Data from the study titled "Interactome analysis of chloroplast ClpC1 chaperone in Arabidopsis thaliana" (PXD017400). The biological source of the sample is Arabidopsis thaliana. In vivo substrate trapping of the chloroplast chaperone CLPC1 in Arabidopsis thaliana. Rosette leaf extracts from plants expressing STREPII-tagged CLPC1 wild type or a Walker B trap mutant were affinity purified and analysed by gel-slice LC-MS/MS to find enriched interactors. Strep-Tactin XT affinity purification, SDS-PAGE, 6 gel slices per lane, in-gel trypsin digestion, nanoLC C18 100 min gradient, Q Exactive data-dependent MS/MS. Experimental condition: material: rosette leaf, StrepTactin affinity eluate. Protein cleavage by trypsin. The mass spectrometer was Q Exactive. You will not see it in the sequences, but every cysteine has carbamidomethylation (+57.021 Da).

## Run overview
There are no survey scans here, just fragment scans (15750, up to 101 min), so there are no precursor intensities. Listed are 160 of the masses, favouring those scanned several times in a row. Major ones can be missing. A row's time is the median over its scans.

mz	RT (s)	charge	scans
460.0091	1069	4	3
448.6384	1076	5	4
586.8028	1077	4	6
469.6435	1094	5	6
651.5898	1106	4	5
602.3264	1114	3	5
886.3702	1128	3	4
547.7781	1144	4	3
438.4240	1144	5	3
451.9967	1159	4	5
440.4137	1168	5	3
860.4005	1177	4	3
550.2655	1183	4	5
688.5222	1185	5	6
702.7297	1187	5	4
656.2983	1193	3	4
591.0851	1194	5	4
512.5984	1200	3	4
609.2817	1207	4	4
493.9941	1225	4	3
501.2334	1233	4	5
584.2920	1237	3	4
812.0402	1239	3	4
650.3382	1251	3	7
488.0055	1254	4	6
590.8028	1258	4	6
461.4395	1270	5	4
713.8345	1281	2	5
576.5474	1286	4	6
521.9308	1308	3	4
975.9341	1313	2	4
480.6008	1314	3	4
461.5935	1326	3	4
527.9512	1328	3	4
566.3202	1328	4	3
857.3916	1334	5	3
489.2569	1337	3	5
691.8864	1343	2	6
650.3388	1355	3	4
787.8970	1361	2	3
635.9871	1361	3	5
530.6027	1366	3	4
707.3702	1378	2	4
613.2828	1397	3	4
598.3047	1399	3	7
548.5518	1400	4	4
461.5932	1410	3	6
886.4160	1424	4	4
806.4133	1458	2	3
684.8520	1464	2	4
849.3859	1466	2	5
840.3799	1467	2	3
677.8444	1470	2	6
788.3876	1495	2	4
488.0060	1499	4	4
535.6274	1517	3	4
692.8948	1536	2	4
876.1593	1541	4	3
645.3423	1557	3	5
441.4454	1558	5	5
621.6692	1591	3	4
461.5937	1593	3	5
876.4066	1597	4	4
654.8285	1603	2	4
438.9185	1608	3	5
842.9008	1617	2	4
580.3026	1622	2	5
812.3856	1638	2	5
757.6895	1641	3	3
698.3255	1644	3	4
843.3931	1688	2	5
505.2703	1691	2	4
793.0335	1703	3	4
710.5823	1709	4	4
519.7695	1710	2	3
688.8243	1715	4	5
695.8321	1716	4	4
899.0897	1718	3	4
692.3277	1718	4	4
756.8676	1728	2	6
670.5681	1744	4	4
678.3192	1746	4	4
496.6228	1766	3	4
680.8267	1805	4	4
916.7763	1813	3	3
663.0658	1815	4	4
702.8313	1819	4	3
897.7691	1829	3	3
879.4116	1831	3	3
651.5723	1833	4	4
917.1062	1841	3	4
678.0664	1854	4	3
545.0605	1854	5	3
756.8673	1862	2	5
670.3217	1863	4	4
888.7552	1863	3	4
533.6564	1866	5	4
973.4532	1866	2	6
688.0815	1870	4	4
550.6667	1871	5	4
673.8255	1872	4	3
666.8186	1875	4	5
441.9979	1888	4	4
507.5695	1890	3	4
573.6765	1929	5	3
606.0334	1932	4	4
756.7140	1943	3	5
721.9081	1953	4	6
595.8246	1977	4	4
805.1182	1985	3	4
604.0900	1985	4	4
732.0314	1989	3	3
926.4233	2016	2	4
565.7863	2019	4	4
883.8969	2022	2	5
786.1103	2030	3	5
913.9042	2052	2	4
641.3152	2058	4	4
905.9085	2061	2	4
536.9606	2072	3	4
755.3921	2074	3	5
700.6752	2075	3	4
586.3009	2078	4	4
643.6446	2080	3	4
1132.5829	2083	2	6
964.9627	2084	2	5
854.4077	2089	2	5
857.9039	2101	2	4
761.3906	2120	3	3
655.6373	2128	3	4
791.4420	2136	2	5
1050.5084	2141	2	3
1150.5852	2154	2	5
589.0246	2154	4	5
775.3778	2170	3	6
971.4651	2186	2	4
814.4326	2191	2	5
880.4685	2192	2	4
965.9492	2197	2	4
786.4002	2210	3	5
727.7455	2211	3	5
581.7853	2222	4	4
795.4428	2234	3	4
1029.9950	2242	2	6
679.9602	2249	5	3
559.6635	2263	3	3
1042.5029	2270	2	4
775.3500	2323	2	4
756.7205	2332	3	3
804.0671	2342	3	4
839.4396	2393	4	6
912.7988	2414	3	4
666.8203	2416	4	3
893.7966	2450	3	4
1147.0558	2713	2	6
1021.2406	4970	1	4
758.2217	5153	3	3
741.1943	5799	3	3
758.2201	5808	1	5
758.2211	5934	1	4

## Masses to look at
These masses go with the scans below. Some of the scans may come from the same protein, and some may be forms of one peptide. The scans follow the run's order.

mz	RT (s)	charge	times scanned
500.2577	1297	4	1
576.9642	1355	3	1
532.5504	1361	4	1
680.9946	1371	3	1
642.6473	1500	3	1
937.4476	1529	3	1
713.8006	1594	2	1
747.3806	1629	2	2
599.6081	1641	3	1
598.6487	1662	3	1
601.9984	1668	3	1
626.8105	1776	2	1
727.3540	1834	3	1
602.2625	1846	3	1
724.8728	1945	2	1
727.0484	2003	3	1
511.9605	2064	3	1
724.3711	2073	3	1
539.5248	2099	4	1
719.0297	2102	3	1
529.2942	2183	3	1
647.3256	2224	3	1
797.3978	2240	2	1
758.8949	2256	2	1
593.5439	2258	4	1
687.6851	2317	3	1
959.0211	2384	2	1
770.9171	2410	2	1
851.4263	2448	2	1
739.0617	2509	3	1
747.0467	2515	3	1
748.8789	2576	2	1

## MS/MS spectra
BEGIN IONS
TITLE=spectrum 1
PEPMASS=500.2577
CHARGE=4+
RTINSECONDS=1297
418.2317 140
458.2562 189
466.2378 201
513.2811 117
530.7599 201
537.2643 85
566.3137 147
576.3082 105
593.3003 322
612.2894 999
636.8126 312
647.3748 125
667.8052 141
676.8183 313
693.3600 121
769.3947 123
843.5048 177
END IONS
Top candidate: LKYQLEYEQNRDVGSR
Confidence in the match: 90%
Alternative assignments: n/a
Protein: Structural maintenance of chromosomes protein 1 (SMC1, Q6Q1P4)
What each peak is:
466.2378: y8 2+
530.7599: y9 2+
612.2894: y10 2+
676.8183: y11 2+
667.8052: y11-H2O 2+

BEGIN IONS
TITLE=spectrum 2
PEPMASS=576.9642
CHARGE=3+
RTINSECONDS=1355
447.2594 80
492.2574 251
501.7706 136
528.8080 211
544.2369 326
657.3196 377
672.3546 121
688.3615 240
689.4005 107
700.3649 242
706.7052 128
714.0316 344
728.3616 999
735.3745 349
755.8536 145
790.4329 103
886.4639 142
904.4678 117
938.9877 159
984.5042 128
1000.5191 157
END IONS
Top candidate: EREEIAPNTLENVSK
Confidence in the match: 90%
Alternative assignments: n/a
Protein: ARM repeat superfamily protein (At2g26780, F4IVJ8)
What each peak is:
447.2594: y4
790.4329: y7
904.4678: y8
544.2369: b4
657.3196: b5
728.3616: b6
672.3546: y6-NH3
886.4639: y8-H2O
984.5042: y9-NH3
492.2574: y9-H2O 2+
700.3649: a6

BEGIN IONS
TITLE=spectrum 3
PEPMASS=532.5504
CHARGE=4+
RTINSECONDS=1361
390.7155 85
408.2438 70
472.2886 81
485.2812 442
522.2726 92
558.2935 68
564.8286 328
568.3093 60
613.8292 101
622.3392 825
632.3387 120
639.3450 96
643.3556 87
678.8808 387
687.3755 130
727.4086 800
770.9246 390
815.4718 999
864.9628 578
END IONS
Top candidate: VSLVSTSPIDGQKPGTSGLRK
Confidence in the match: 90%
Alternative assignments: n/a
Protein: Probable phosphoglucomutase, cytoplasmic 2 (At1g70730, Q9SGC1)
What each peak is:
815.4718: y8
408.2438: y8 2+
472.2886: y9 2+
564.8286: y11 2+
622.3392: y12 2+
678.8808: y13 2+
727.4086: y14 2+
485.2812: y14 3+
770.9246: y15 2+
864.9628: y17 2+
613.8292: y12-NH3 2+
639.3450: int PIDGQK

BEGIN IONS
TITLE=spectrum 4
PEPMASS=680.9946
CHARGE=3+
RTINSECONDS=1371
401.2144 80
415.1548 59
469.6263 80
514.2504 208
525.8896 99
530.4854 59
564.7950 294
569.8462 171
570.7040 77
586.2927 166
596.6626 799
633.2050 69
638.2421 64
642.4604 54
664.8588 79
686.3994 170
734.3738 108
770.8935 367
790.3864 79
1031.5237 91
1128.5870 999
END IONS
Top candidate: EQQDPDSLPATCLGKPER
Confidence in the match: 90%
Alternative assignments: n/a
Protein: Proteasome activator subunit 4 (PA200, F4JC97)
What each peak is:
401.2144: y3
1031.5237: y9
1128.5870: y10
564.7950: y10 2+
664.8588: y12 2+
770.8935: y14 2+

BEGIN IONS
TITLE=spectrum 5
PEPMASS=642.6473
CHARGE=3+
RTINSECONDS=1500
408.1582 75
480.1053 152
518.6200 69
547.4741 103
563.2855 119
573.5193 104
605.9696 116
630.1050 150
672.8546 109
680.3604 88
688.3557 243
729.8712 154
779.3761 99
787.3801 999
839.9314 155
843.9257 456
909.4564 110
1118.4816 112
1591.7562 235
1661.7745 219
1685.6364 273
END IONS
Top candidate: (pyro)-QQLDDSERYKLEYQK
Confidence in the match: 90%
Alternative assignments: n/a
Protein: Guanylate-binding family protein (GBPL3, F4KG14)
What each peak is:
680.3604: y5
729.8712: y11 2+
787.3801: y12 2+
843.9257: y13 2+
1118.4816: b9

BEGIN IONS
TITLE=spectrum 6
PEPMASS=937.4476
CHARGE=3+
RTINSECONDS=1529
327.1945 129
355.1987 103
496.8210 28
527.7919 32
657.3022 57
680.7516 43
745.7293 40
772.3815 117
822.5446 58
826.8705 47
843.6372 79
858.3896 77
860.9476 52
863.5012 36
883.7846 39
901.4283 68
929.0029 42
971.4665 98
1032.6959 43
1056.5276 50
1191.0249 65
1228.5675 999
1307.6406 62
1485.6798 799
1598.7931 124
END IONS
Top candidate: TPGVPGDETTEKLPDESGVEPTENSPK
Confidence in the match: 60%
Alternative assignments: anything else [40%]
Protein: SIT4 phosphatase-associated family protein (At1g30470, F4I6B2), if the peptide is right
What each peak is:
772.3815: y7
901.4283: y8
1485.6798: y14
1228.5675: y23 2+
355.1987: b4
1307.6406: b13-H2O

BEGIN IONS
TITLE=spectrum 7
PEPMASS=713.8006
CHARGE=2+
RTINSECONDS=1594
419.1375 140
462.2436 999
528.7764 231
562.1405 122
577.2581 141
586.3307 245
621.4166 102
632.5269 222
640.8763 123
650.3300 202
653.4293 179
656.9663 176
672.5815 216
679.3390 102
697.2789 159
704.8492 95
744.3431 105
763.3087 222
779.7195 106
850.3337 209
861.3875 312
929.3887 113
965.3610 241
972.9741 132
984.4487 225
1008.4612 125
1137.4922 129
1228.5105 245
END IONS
Top candidate: DSSEFFHDPSMK
Confidence in the match: 90%
Alternative assignments: n/a
Protein: Single-stranded DNA-binding protein WHY2, mitochondrial (WHY2, Q8VYF7)
What each peak is:
462.2436: y4
577.2581: y5
861.3875: y7
1008.4612: y8
1137.4922: y9
419.1375: b4
850.3337: b7
965.3610: b8

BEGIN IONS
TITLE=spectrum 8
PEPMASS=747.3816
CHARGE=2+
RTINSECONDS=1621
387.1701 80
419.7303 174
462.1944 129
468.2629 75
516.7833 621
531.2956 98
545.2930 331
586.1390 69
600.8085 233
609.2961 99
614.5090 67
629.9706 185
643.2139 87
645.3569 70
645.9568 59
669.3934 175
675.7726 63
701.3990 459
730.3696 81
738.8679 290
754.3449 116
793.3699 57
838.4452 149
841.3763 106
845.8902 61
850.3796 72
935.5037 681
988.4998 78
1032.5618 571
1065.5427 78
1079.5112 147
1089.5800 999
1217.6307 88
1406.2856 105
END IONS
Top candidate: (fo)-TFQGPPHGIQVER
Confidence in the match: 65%
Alternative assignments: T(fo)FQGPPHGIQVER [20%]; anything else [15%]
The fragments leave the site open.
Protein: Ribulose bisphosphate carboxylase large chain (rbcL, O03042)
What each peak is (first sequence):
531.2956: y4
701.3990: y6
838.4452: y7
419.7303: y7 2+
935.5037: y8
468.2629: y8 2+
1032.5618: y9
516.7833: y9 2+
1089.5800: y10
545.2930: y10 2+
1217.6307: y11
462.1944: b4
793.3699: b7
850.3796: b8
600.8085: y11-NH3 2+
387.1701: b3-H2O
738.8679: parent-NH3 2+

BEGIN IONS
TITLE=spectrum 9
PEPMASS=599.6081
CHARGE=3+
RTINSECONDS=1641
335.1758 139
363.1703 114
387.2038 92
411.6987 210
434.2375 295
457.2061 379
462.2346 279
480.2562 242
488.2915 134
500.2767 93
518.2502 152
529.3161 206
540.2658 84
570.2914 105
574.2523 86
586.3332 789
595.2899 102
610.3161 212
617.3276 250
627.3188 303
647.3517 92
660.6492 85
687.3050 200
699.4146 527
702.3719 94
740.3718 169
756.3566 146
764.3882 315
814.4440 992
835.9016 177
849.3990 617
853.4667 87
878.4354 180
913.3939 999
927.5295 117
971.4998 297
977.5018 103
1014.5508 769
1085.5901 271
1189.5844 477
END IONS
Top candidate: EGPPVFEQPEM(ox)TYEK
Confidence in the match: 90%
Alternative assignments: n/a
Protein: Ribulose bisphosphate carboxylase/oxygenase activase, chloroplastic (RCA, P10896)
What each peak is:
540.2658: y4
687.3050: y5
913.3939: y7
457.2061: y7 2+
627.3188: b6
756.3566: b7
849.3990: y7-CH4SO
363.1703: b4-H2O
462.2346: b5-H2O
570.2914: int PPVFE

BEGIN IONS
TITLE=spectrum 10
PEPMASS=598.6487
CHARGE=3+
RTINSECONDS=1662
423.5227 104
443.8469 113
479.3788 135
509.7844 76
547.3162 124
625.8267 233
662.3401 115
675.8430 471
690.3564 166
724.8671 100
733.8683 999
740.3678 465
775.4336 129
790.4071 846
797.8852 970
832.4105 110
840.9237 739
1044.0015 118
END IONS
Top candidate: LTLSEMTDKLDSANKK
Confidence in the match: 99%
Alternative assignments: n/a
Protein: Guanylate-binding family protein (GBPL3, F4KG14)
What each peak is:
547.3162: y5
662.3401: y6
775.4336: y7
509.7844: y9 2+
625.8267: y11 2+
690.3564: y12 2+
733.8683: y13 2+
790.4071: y14 2+
840.9237: y15 2+
724.8671: y13-H2O 2+
832.4105: y15-NH3 2+

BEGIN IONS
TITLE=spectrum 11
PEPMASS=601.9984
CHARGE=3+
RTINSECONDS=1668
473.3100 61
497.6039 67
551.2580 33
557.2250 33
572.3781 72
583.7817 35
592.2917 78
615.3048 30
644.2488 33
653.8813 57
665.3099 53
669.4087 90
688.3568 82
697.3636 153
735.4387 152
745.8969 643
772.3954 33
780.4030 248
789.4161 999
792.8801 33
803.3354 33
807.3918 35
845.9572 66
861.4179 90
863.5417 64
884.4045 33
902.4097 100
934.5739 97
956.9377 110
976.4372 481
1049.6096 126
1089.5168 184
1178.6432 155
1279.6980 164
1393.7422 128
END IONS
Top candidate: IISPNTEDAKYVINVK
Confidence in the match: 99%
Alternative assignments: n/a
Protein: 26S proteasome regulatory subunit 7 homolog A (RPT1A, Q9SSB5)
What each peak is:
473.3100: y4
572.3781: y5
735.4387: y6
863.5417: y7
934.5739: y8
1049.6096: y9
1178.6432: y10
1279.6980: y11
1393.7422: y12
697.3636: y12 2+
745.8969: y13 2+
497.6039: y13 3+
789.4161: y14 2+
845.9572: y15 2+
688.3568: y12-H2O 2+
780.4030: y14-H2O 2+
557.2250: int PNTED

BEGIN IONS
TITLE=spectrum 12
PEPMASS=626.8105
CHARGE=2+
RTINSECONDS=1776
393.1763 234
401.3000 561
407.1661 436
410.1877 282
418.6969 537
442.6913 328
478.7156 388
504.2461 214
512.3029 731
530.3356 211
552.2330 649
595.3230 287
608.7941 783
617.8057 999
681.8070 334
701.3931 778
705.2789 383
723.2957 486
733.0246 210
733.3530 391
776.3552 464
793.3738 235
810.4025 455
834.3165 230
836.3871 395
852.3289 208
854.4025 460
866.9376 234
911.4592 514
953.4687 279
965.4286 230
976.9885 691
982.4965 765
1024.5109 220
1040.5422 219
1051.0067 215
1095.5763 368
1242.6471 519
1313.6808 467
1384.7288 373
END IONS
Top candidate: DLAVEGNEIIR plus an aluminium ion in place of three protons (+23.958 Da), site not determined
Confidence in the match: 90%
Alternative assignments: n/a
Protein: Ribulose bisphosphate carboxylase large chain (rbcL, O03042)
What each peak is:
530.3356: y4
701.3931: y6
854.4025: y7
953.4687: y8
1024.5109: y9
552.2330: b5
723.2957: b7
852.3289: b8
965.4286: b9
836.3871: y7-H2O
418.6969: y7-H2O 2+
504.2461: y9-NH3 2+
705.2789: b7-H2O
834.3165: b8-H2O
617.8057: parent-H2O 2+

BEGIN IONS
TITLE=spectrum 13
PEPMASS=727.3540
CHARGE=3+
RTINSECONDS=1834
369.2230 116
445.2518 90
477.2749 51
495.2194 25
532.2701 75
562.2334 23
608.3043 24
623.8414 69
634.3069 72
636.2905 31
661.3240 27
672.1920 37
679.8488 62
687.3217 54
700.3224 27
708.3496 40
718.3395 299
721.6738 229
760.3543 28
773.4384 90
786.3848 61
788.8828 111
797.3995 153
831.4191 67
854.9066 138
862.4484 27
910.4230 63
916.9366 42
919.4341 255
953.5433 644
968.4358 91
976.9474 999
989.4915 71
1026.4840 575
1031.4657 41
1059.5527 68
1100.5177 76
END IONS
Top candidate: LVEESEVFQEGTIGESPSGGK with an M+1 precursor
Confidence in the match: 90%
Alternative assignments: n/a
Protein: ARM repeat superfamily protein (At2g26780, F4IVJ8)
What each peak is:
532.2701: y6
661.3240: y7
718.3395: y8
831.4191: y9
989.4915: y11
854.9066: y17 2+
919.4341: y18 2+
687.3217: b6
786.3848: b7
700.3224: y8-H2O
1100.5177: y12-H2O
910.4230: y18-H2O 2+

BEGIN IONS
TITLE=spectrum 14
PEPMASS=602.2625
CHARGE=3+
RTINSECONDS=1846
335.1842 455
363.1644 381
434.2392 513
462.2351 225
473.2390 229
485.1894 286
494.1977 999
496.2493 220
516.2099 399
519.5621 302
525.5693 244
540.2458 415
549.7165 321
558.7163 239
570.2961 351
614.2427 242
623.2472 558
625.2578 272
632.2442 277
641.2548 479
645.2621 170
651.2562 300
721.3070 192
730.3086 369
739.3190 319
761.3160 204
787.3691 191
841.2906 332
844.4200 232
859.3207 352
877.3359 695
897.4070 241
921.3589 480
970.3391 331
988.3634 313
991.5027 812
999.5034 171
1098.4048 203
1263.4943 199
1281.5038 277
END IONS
Top candidate: EGPPVFEQPEMTYEK and an aluminium ion in place of three protons (+23.958 Da), position not fixed by the fragments
Confidence in the match: 40%
Alternative assignments: anything else [60%]
Protein: Ribulose bisphosphate carboxylase/oxygenase activase, chloroplastic (RCA, P10896), if the peptide is right
What each peak is:
897.4070: y7
761.3160: y12 2+
363.1644: b4-H2O
462.2351: b5-H2O

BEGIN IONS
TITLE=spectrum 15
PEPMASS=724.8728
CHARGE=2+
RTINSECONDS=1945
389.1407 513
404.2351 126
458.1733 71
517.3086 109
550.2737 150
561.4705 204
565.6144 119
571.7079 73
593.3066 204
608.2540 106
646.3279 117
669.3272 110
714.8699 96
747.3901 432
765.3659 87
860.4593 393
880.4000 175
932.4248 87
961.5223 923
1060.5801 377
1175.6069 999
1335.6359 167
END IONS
Top candidate: ICDVTLTELADAK
Confidence in the match: 99%
Alternative assignments: n/a
Protein: ARM repeat superfamily protein (At2g26780, F4IVJ8)
What each peak is:
646.3279: y6
747.3901: y7
860.4593: y8
961.5223: y9
1060.5801: y10
1175.6069: y11
1335.6359: y12
389.1407: b3
932.4248: b8

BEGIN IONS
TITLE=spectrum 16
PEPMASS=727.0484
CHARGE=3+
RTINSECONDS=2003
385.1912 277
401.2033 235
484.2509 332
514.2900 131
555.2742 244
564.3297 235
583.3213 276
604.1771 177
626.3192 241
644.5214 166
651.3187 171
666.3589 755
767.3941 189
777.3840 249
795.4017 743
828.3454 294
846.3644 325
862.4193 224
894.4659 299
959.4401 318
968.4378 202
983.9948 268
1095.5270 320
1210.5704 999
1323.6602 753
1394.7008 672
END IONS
Top candidate: VLGSVTDLALDNSVEN(deam)GHLPK
Confidence in the match: 80%
Alternative assignments: anything else [20%]
Protein: Bifunctional aspartokinase/homoserine dehydrogenase 1, chloroplastic (AKHSDH1, Q9SA18), if the peptide is right
What each peak is:
666.3589: y6
795.4017: y7
894.4659: y8
1095.5270: y10
1210.5704: y11
1323.6602: y12
1394.7008: y13
862.4193: y16 2+
983.9948: y19 2+
777.3840: y7-H2O
401.2033: int TDLA

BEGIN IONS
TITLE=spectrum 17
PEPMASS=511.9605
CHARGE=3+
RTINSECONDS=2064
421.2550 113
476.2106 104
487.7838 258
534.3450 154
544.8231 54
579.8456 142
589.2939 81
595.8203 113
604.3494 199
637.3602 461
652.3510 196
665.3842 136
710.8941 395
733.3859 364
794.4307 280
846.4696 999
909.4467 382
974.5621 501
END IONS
Top candidate: LFDALKLETQSLR
Confidence in the match: 99%
Alternative assignments: n/a
Protein: ARM repeat superfamily protein (At2g26780, F4IVJ8)
What each peak is:
733.3859: y6
846.4696: y7
974.5621: y8
487.7838: y8 2+
579.8456: y10 2+
637.3602: y11 2+
710.8941: y12 2+

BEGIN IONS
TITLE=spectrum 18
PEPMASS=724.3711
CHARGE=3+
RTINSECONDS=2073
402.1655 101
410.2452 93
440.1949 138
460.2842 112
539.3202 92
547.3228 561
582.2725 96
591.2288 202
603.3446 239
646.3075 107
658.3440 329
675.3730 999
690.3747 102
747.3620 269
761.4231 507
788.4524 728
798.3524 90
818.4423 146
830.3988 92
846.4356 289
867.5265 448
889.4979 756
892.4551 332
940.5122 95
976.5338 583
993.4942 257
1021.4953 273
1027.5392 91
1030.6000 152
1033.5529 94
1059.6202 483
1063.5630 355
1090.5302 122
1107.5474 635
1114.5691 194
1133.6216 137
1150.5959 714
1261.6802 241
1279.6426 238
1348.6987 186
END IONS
Top candidate: LKDFVSAMESSSTIQSEIAK
Confidence in the match: 99%
Alternative assignments: n/a
Protein: Serine hydroxymethyltransferase 1, mitochondrial (SHM1, Q9SZJ5)
What each peak is:
460.2842: y4
675.3730: y6
788.4524: y7
889.4979: y8
976.5338: y9
1063.5630: y10
1150.5959: y11
1279.6426: y12
603.3446: b5
690.3747: b6
761.4231: b7
892.4551: b8
1021.4953: b9
658.3440: y6-NH3
1090.5302: b10-H2O

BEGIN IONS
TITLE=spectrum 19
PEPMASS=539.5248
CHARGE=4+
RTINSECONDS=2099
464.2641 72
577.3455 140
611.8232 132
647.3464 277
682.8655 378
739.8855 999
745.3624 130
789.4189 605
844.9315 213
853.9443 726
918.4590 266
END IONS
Top candidate: TFAEEVNAAFRDSAEKELK
Confidence in the match: 90%
Alternative assignments: n/a
Protein: Glyceraldehyde-3-phosphate dehydrogenase GAPA1, chloroplastic (GAPA1, P25856)
What each peak is:
611.8232: y10 2+
647.3464: y11 2+
682.8655: y12 2+
739.8855: y13 2+
789.4189: y14 2+
853.9443: y15 2+
918.4590: y16 2+
844.9315: y15-H2O 2+

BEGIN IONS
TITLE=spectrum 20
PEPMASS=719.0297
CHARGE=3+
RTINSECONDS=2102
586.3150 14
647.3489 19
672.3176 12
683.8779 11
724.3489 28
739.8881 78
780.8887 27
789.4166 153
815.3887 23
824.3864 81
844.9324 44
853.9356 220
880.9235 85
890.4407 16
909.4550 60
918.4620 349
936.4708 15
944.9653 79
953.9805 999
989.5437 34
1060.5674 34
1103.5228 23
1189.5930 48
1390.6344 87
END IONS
Same neutral mass as scan 19, in a different charge state and at about the same time. The peaks in common include scan 19's y11 2+, y13 2+, y14 2+, y15 2+ and y16 2+.
Top candidate: TFAEEVNAAFRDSAEKELK
Confidence in the match: 90%
Alternative assignments: n/a
Protein: Glyceraldehyde-3-phosphate dehydrogenase GAPA1, chloroplastic (GAPA1, P25856)
What each peak is:
647.3489: y11 2+
739.8881: y13 2+
789.4166: y14 2+
853.9356: y15 2+
918.4620: y16 2+
953.9805: y17 2+
844.9324: y15-H2O 2+
909.4550: y16-H2O 2+
944.9653: y17-H2O 2+

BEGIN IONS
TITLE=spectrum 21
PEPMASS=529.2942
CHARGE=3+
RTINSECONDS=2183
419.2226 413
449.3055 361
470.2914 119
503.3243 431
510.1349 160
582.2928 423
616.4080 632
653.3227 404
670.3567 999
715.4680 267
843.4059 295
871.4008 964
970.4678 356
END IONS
Top candidate: no confident match

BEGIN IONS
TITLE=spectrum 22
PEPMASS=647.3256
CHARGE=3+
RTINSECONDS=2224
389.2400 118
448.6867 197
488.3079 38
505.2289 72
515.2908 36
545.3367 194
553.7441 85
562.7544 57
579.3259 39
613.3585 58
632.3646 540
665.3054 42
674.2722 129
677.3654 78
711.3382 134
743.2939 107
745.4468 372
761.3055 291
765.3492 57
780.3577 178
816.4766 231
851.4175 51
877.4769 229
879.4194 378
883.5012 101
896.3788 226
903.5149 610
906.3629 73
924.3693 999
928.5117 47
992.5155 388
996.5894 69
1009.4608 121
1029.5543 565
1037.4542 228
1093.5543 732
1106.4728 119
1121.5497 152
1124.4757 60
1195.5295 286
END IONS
Top candidate: AESRDDSYLSALSGVLEK
Confidence in the match: 99%
Alternative assignments: n/a
Protein: Bifunctional aspartokinase/homoserine dehydrogenase 1, chloroplastic (AKHSDH1, Q9SA18)
What each peak is:
389.2400: y3
488.3079: y4
545.3367: y5
632.3646: y6
745.4468: y7
816.4766: y8
903.5149: y9
674.2722: b6
761.3055: b7
924.3693: b8
1037.4542: b9
1124.4757: b10
562.7544: b10 2+
1195.5295: b11
743.2939: b7-H2O
906.3629: b8-H2O
1106.4728: b10-H2O
553.7441: b10-H2O 2+
896.3788: a8
1009.4608: a9

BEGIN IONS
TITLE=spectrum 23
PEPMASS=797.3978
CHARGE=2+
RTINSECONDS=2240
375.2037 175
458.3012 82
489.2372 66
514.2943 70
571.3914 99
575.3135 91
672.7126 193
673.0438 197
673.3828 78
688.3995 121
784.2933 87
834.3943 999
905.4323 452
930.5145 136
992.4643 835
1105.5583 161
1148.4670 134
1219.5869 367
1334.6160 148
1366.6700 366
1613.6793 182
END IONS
Top candidate: NIFNLSAPGTMICR
Confidence in the match: 90%
Alternative assignments: n/a
Protein: Bifunctional aspartokinase/homoserine dehydrogenase 1, chloroplastic (AKHSDH1, Q9SA18)
What each peak is:
834.3943: y7
905.4323: y8
992.4643: y9
1105.5583: y10
1219.5869: y11
1366.6700: y12
375.2037: b3
489.2372: b4

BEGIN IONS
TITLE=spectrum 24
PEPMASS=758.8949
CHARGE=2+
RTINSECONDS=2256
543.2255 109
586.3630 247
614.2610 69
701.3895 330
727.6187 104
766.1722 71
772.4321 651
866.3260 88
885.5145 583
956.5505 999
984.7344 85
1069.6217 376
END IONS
Top candidate: EASCLALADIIQGR
Confidence in the match: 90%
Alternative assignments: n/a
Protein: ARM repeat superfamily protein (At2g26780, F4IVJ8)
What each peak is:
586.3630: y5
701.3895: y6
772.4321: y7
885.5145: y8
956.5505: y9
1069.6217: y10
543.2255: b5-H2O
614.2610: b6-H2O

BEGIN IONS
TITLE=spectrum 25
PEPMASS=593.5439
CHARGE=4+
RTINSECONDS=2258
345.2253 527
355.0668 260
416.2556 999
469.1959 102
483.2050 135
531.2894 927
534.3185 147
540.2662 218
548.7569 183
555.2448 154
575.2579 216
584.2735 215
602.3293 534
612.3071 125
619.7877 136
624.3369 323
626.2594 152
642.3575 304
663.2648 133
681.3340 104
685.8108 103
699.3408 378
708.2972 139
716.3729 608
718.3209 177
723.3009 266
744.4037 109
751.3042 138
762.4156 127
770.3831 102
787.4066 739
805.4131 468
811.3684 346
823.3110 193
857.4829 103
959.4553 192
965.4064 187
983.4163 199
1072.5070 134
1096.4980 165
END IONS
Top candidate: VQLAETYLSQAALGDANADAIGR with an aluminium ion in place of three protons (+23.958 Da) (unlocalised)
Confidence in the match: 90%
Alternative assignments: n/a
Protein: Ribulose bisphosphate carboxylase/oxygenase activase, chloroplastic (RCA, P10896)
What each peak is:
345.2253: y3
416.2556: y4
531.2894: y5
602.3293: y6
716.3729: y7
787.4066: y8
983.4163: y10
1096.4980: y11
548.7569: y11 2+
584.2735: y12 2+
619.7877: y13 2+
1072.5070: y21 2+
642.3575: b6
805.4131: b7
699.3408: y7-NH3
770.3831: y8-NH3
965.4064: y10-H2O
483.2050: y10-H2O 2+
575.2579: y12-H2O 2+
718.3209: y15-H2O 2+
624.3369: b6-H2O

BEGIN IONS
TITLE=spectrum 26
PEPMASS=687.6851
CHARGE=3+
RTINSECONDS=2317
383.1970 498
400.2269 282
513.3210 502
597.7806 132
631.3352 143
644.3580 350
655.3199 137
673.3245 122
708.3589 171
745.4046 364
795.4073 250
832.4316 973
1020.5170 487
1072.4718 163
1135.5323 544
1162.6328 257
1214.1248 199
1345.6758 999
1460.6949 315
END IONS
Top candidate: GIYPAVDPLDSTSTMLQPR
Confidence in the match: 99%
Alternative assignments: n/a
Protein: ATP synthase subunit beta, chloroplastic (atpB, P19366)
What each peak is:
400.2269: y3
513.3210: y4
644.3580: y5
745.4046: y6
832.4316: y7
1020.5170: y9
1135.5323: y10
1345.6758: y12
1460.6949: y13
383.1970: y3-NH3
795.4073: b8-H2O

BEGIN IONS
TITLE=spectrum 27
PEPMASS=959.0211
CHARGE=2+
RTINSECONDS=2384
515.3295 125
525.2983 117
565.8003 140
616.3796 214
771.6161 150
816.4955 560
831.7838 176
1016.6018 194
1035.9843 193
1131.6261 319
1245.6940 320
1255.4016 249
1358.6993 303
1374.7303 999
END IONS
Top candidate: AIASSLENDSLSITQLVR
Confidence in the match: 90%
Alternative assignments: n/a
Protein: MMS19 nucleotide excision repair protein homolog (MMS19, Q0WVF8)
What each peak is:
515.3295: y4
616.3796: y5
816.4955: y7
1016.6018: y9
1131.6261: y10
1245.6940: y11
1374.7303: y12
525.2983: b6-H2O

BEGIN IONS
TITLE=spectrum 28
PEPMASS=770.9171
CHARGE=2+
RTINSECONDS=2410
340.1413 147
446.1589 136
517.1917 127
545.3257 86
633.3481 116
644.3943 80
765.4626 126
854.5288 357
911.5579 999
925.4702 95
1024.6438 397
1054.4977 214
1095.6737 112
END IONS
Top candidate: DSQDALGPLVDVALK
Confidence in the match: 90%
Alternative assignments: n/a
Protein: Probable phosphoglucomutase, cytoplasmic 2 (At1g70730, Q9SGC1)
What each peak is:
545.3257: y5
644.3943: y6
854.5288: y8
911.5579: y9
1024.6438: y10
1095.6737: y11
446.1589: b4
517.1917: b5

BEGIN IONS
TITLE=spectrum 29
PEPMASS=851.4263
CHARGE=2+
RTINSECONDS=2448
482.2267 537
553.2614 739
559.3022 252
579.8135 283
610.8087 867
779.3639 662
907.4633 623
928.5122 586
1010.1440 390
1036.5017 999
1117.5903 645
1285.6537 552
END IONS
Top candidate: (pyro)-QAALDALEKFQEEAR
Confidence in the match: 90%
Alternative assignments: n/a
Protein: Ribonuclease TUDOR 1 (TSN1, Q8VZG7)
What each peak is:
779.3639: y6
907.4633: y7
1036.5017: y8
610.8087: y10 2+
482.2267: b5
553.2614: b6

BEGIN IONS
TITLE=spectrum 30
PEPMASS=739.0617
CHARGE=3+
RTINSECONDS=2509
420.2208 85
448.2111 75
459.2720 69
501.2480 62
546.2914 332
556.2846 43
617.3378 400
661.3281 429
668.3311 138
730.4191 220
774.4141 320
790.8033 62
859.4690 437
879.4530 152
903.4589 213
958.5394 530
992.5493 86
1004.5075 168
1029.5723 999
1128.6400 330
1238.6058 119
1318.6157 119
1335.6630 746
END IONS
Top candidate: AALSVEPVLPSFTEIDSGNLR
Confidence in the match: 90%
Alternative assignments: n/a
Protein: Single-stranded DNA-binding protein WHY2, mitochondrial (WHY2, Q8VYF7)
What each peak is:
459.2720: y4
661.3281: y6
774.4141: y7
903.4589: y8
1004.5075: y9
1238.6058: y11
1335.6630: y12
668.3311: y12 2+

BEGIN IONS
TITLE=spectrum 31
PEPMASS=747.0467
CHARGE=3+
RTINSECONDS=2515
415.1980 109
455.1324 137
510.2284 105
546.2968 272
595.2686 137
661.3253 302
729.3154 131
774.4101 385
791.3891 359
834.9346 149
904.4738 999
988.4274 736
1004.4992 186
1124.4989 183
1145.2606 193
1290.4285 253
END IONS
Top candidate: AALSVEPVLPSFTEIDSGNLR with an aluminium ion in place of three protons (+23.958 Da) (unlocalised)
Confidence in the match: 40%
Alternative assignments: anything else [60%]
Protein: Single-stranded DNA-binding protein WHY2, mitochondrial (WHY2, Q8VYF7), if the peptide is right
What each peak is:
546.2968: y5
661.3253: y6
774.4101: y7
1004.4992: y9
595.2686: b6
791.3891: b8
904.4738: b9

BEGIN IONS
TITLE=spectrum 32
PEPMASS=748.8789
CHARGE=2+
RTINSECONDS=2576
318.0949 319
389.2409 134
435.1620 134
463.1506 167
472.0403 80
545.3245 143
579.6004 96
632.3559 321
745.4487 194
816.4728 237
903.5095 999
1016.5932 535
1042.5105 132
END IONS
Against scan 22, the neutral mass is about 443.21 Da lighter. Shared peaks include scan 22's y3, y5, y6, y7, y8 and y9. Moved by the same mass: that scan's b7 to 318.0949 (b3 here).
Top candidate: DDSYLSALSGVLEK
Confidence in the match: 99%
Alternative assignments: n/a
Protein: Bifunctional aspartokinase/homoserine dehydrogenase 1, chloroplastic (AKHSDH1, Q9SA18)
What each peak is:
389.2409: y3
545.3245: y5
632.3559: y6
745.4487: y7
816.4728: y8
903.5095: y9
1016.5932: y10
318.0949: b3
463.1506: b4-H2O

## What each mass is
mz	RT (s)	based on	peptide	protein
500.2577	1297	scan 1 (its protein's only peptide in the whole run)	LKYQLEYEQNRDVGSR	SMC1 (rests on one peptide)
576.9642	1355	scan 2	EREEIAPNTLENVSK	ARM repeat superfamily protein (F4IVJ8)
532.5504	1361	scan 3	VSLVSTSPIDGQKPGTSGLRK	At1g70730
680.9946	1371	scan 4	EQQDPDSLPATCLGKPER	PA200
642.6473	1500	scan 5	(pyro)-QQLDDSERYKLEYQK	GBPL3
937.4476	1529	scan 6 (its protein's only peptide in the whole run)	TPGVPGDETTEKLPDESGVEPTENSPK (uncertain)	SIT4 phosphatase-associated family protein (F4I6B2), if the peptide is right (rests on one peptide)
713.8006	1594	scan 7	DSSEFFHDPSMK	WHY2
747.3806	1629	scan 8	(fo)-TFQGPPHGIQVER (site uncertain)	rbcL
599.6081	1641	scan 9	EGPPVFEQPEM(ox)TYEK	RCA
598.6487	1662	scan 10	LTLSEMTDKLDSANKK	GBPL3
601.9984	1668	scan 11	IISPNTEDAKYVINVK	RPT1A
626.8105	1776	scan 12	DLAVEGNEIIR plus an aluminium ion in place of three protons (+23.958 Da), site not determined	rbcL
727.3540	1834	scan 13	LVEESEVFQEGTIGESPSGGK with an M+1 precursor	ARM repeat superfamily protein (F4IVJ8)
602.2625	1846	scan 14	EGPPVFEQPEMTYEK and an aluminium ion in place of three protons (+23.958 Da), position not fixed by the fragments (only a guess)	RCA, if the peptide is right
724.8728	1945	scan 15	ICDVTLTELADAK	ARM repeat superfamily protein (F4IVJ8)
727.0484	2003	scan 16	VLGSVTDLALDNSVEN(deam)GHLPK (uncertain)	AKHSDH1, if the peptide is right
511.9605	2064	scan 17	LFDALKLETQSLR	ARM repeat superfamily protein (F4IVJ8)
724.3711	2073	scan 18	LKDFVSAMESSSTIQSEIAK	SHM1
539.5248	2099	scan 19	TFAEEVNAAFRDSAEKELK	GAPA1
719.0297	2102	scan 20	TFAEEVNAAFRDSAEKELK	GAPA1
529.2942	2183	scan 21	unknown	-
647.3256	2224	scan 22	AESRDDSYLSALSGVLEK	AKHSDH1
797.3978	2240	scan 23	NIFNLSAPGTMICR	AKHSDH1
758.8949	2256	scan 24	EASCLALADIIQGR	ARM repeat superfamily protein (F4IVJ8)
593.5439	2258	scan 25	VQLAETYLSQAALGDANADAIGR, carrying an aluminium ion in place of three protons (+23.958 Da) at an undetermined site	RCA
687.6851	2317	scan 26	GIYPAVDPLDSTSTMLQPR	atpB
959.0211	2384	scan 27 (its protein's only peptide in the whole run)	AIASSLENDSLSITQLVR	MMS19 (rests on one peptide)
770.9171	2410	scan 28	DSQDALGPLVDVALK	At1g70730
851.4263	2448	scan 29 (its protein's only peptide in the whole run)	(pyro)-QAALDALEKFQEEAR	TSN1 (rests on one peptide)
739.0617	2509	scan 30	AALSVEPVLPSFTEIDSGNLR	WHY2
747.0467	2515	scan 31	AALSVEPVLPSFTEIDSGNLR with an aluminium ion in place of three protons (+23.958 Da); the site is not settled (only a guess)	WHY2, if the peptide is right
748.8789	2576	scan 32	DDSYLSALSGVLEK	AKHSDH1

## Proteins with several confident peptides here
- Scans 2, 13, 15, 17 and 24: 5 peptides of ARM repeat superfamily protein (At2g26780, F4IVJ8). These scans cover residues 119-133, 425-437, 1015-1035, 1154-1167 and 1212-1224 of its 1826 residues.
- Scans 3 and 28: 2 peptides of Probable phosphoglucomutase, cytoplasmic 2 (At1g70730, Q9SGC1). These scans cover residues 6-26 and 554-568 of its 585 residues.
- Scans 5 and 10: 2 peptides of Guanylate-binding family protein (GBPL3, F4KG14). These scans cover residues 531-545 and 740-755 of its 1082 residues.
- Scans 7 and 30: 2 peptides of Single-stranded DNA-binding protein WHY2, mitochondrial (WHY2, Q8VYF7). These scans cover residues 65-85 and 130-141 of its 238 residues. Scan 31 may belong here too.
- Scans 8 and 12: 2 peptides of Ribulose bisphosphate carboxylase large chain (rbcL, O03042). These scans cover residues 147-159 and 436-446 of its 479 residues.
- Scans 9 and 25: 2 peptides of Ribulose bisphosphate carboxylase/oxygenase activase, chloroplastic (RCA, P10896). These scans cover residues 378-392 and 410-432 of its 474 residues. Scan 14 may belong here too.
- Scans 22, 23 and 32: 3 peptides of Bifunctional aspartokinase/homoserine dehydrogenase 1, chloroplastic (AKHSDH1, Q9SA18). These scans cover residues 136-153 and 366-379 of its 911 residues. Scan 16 may belong here too.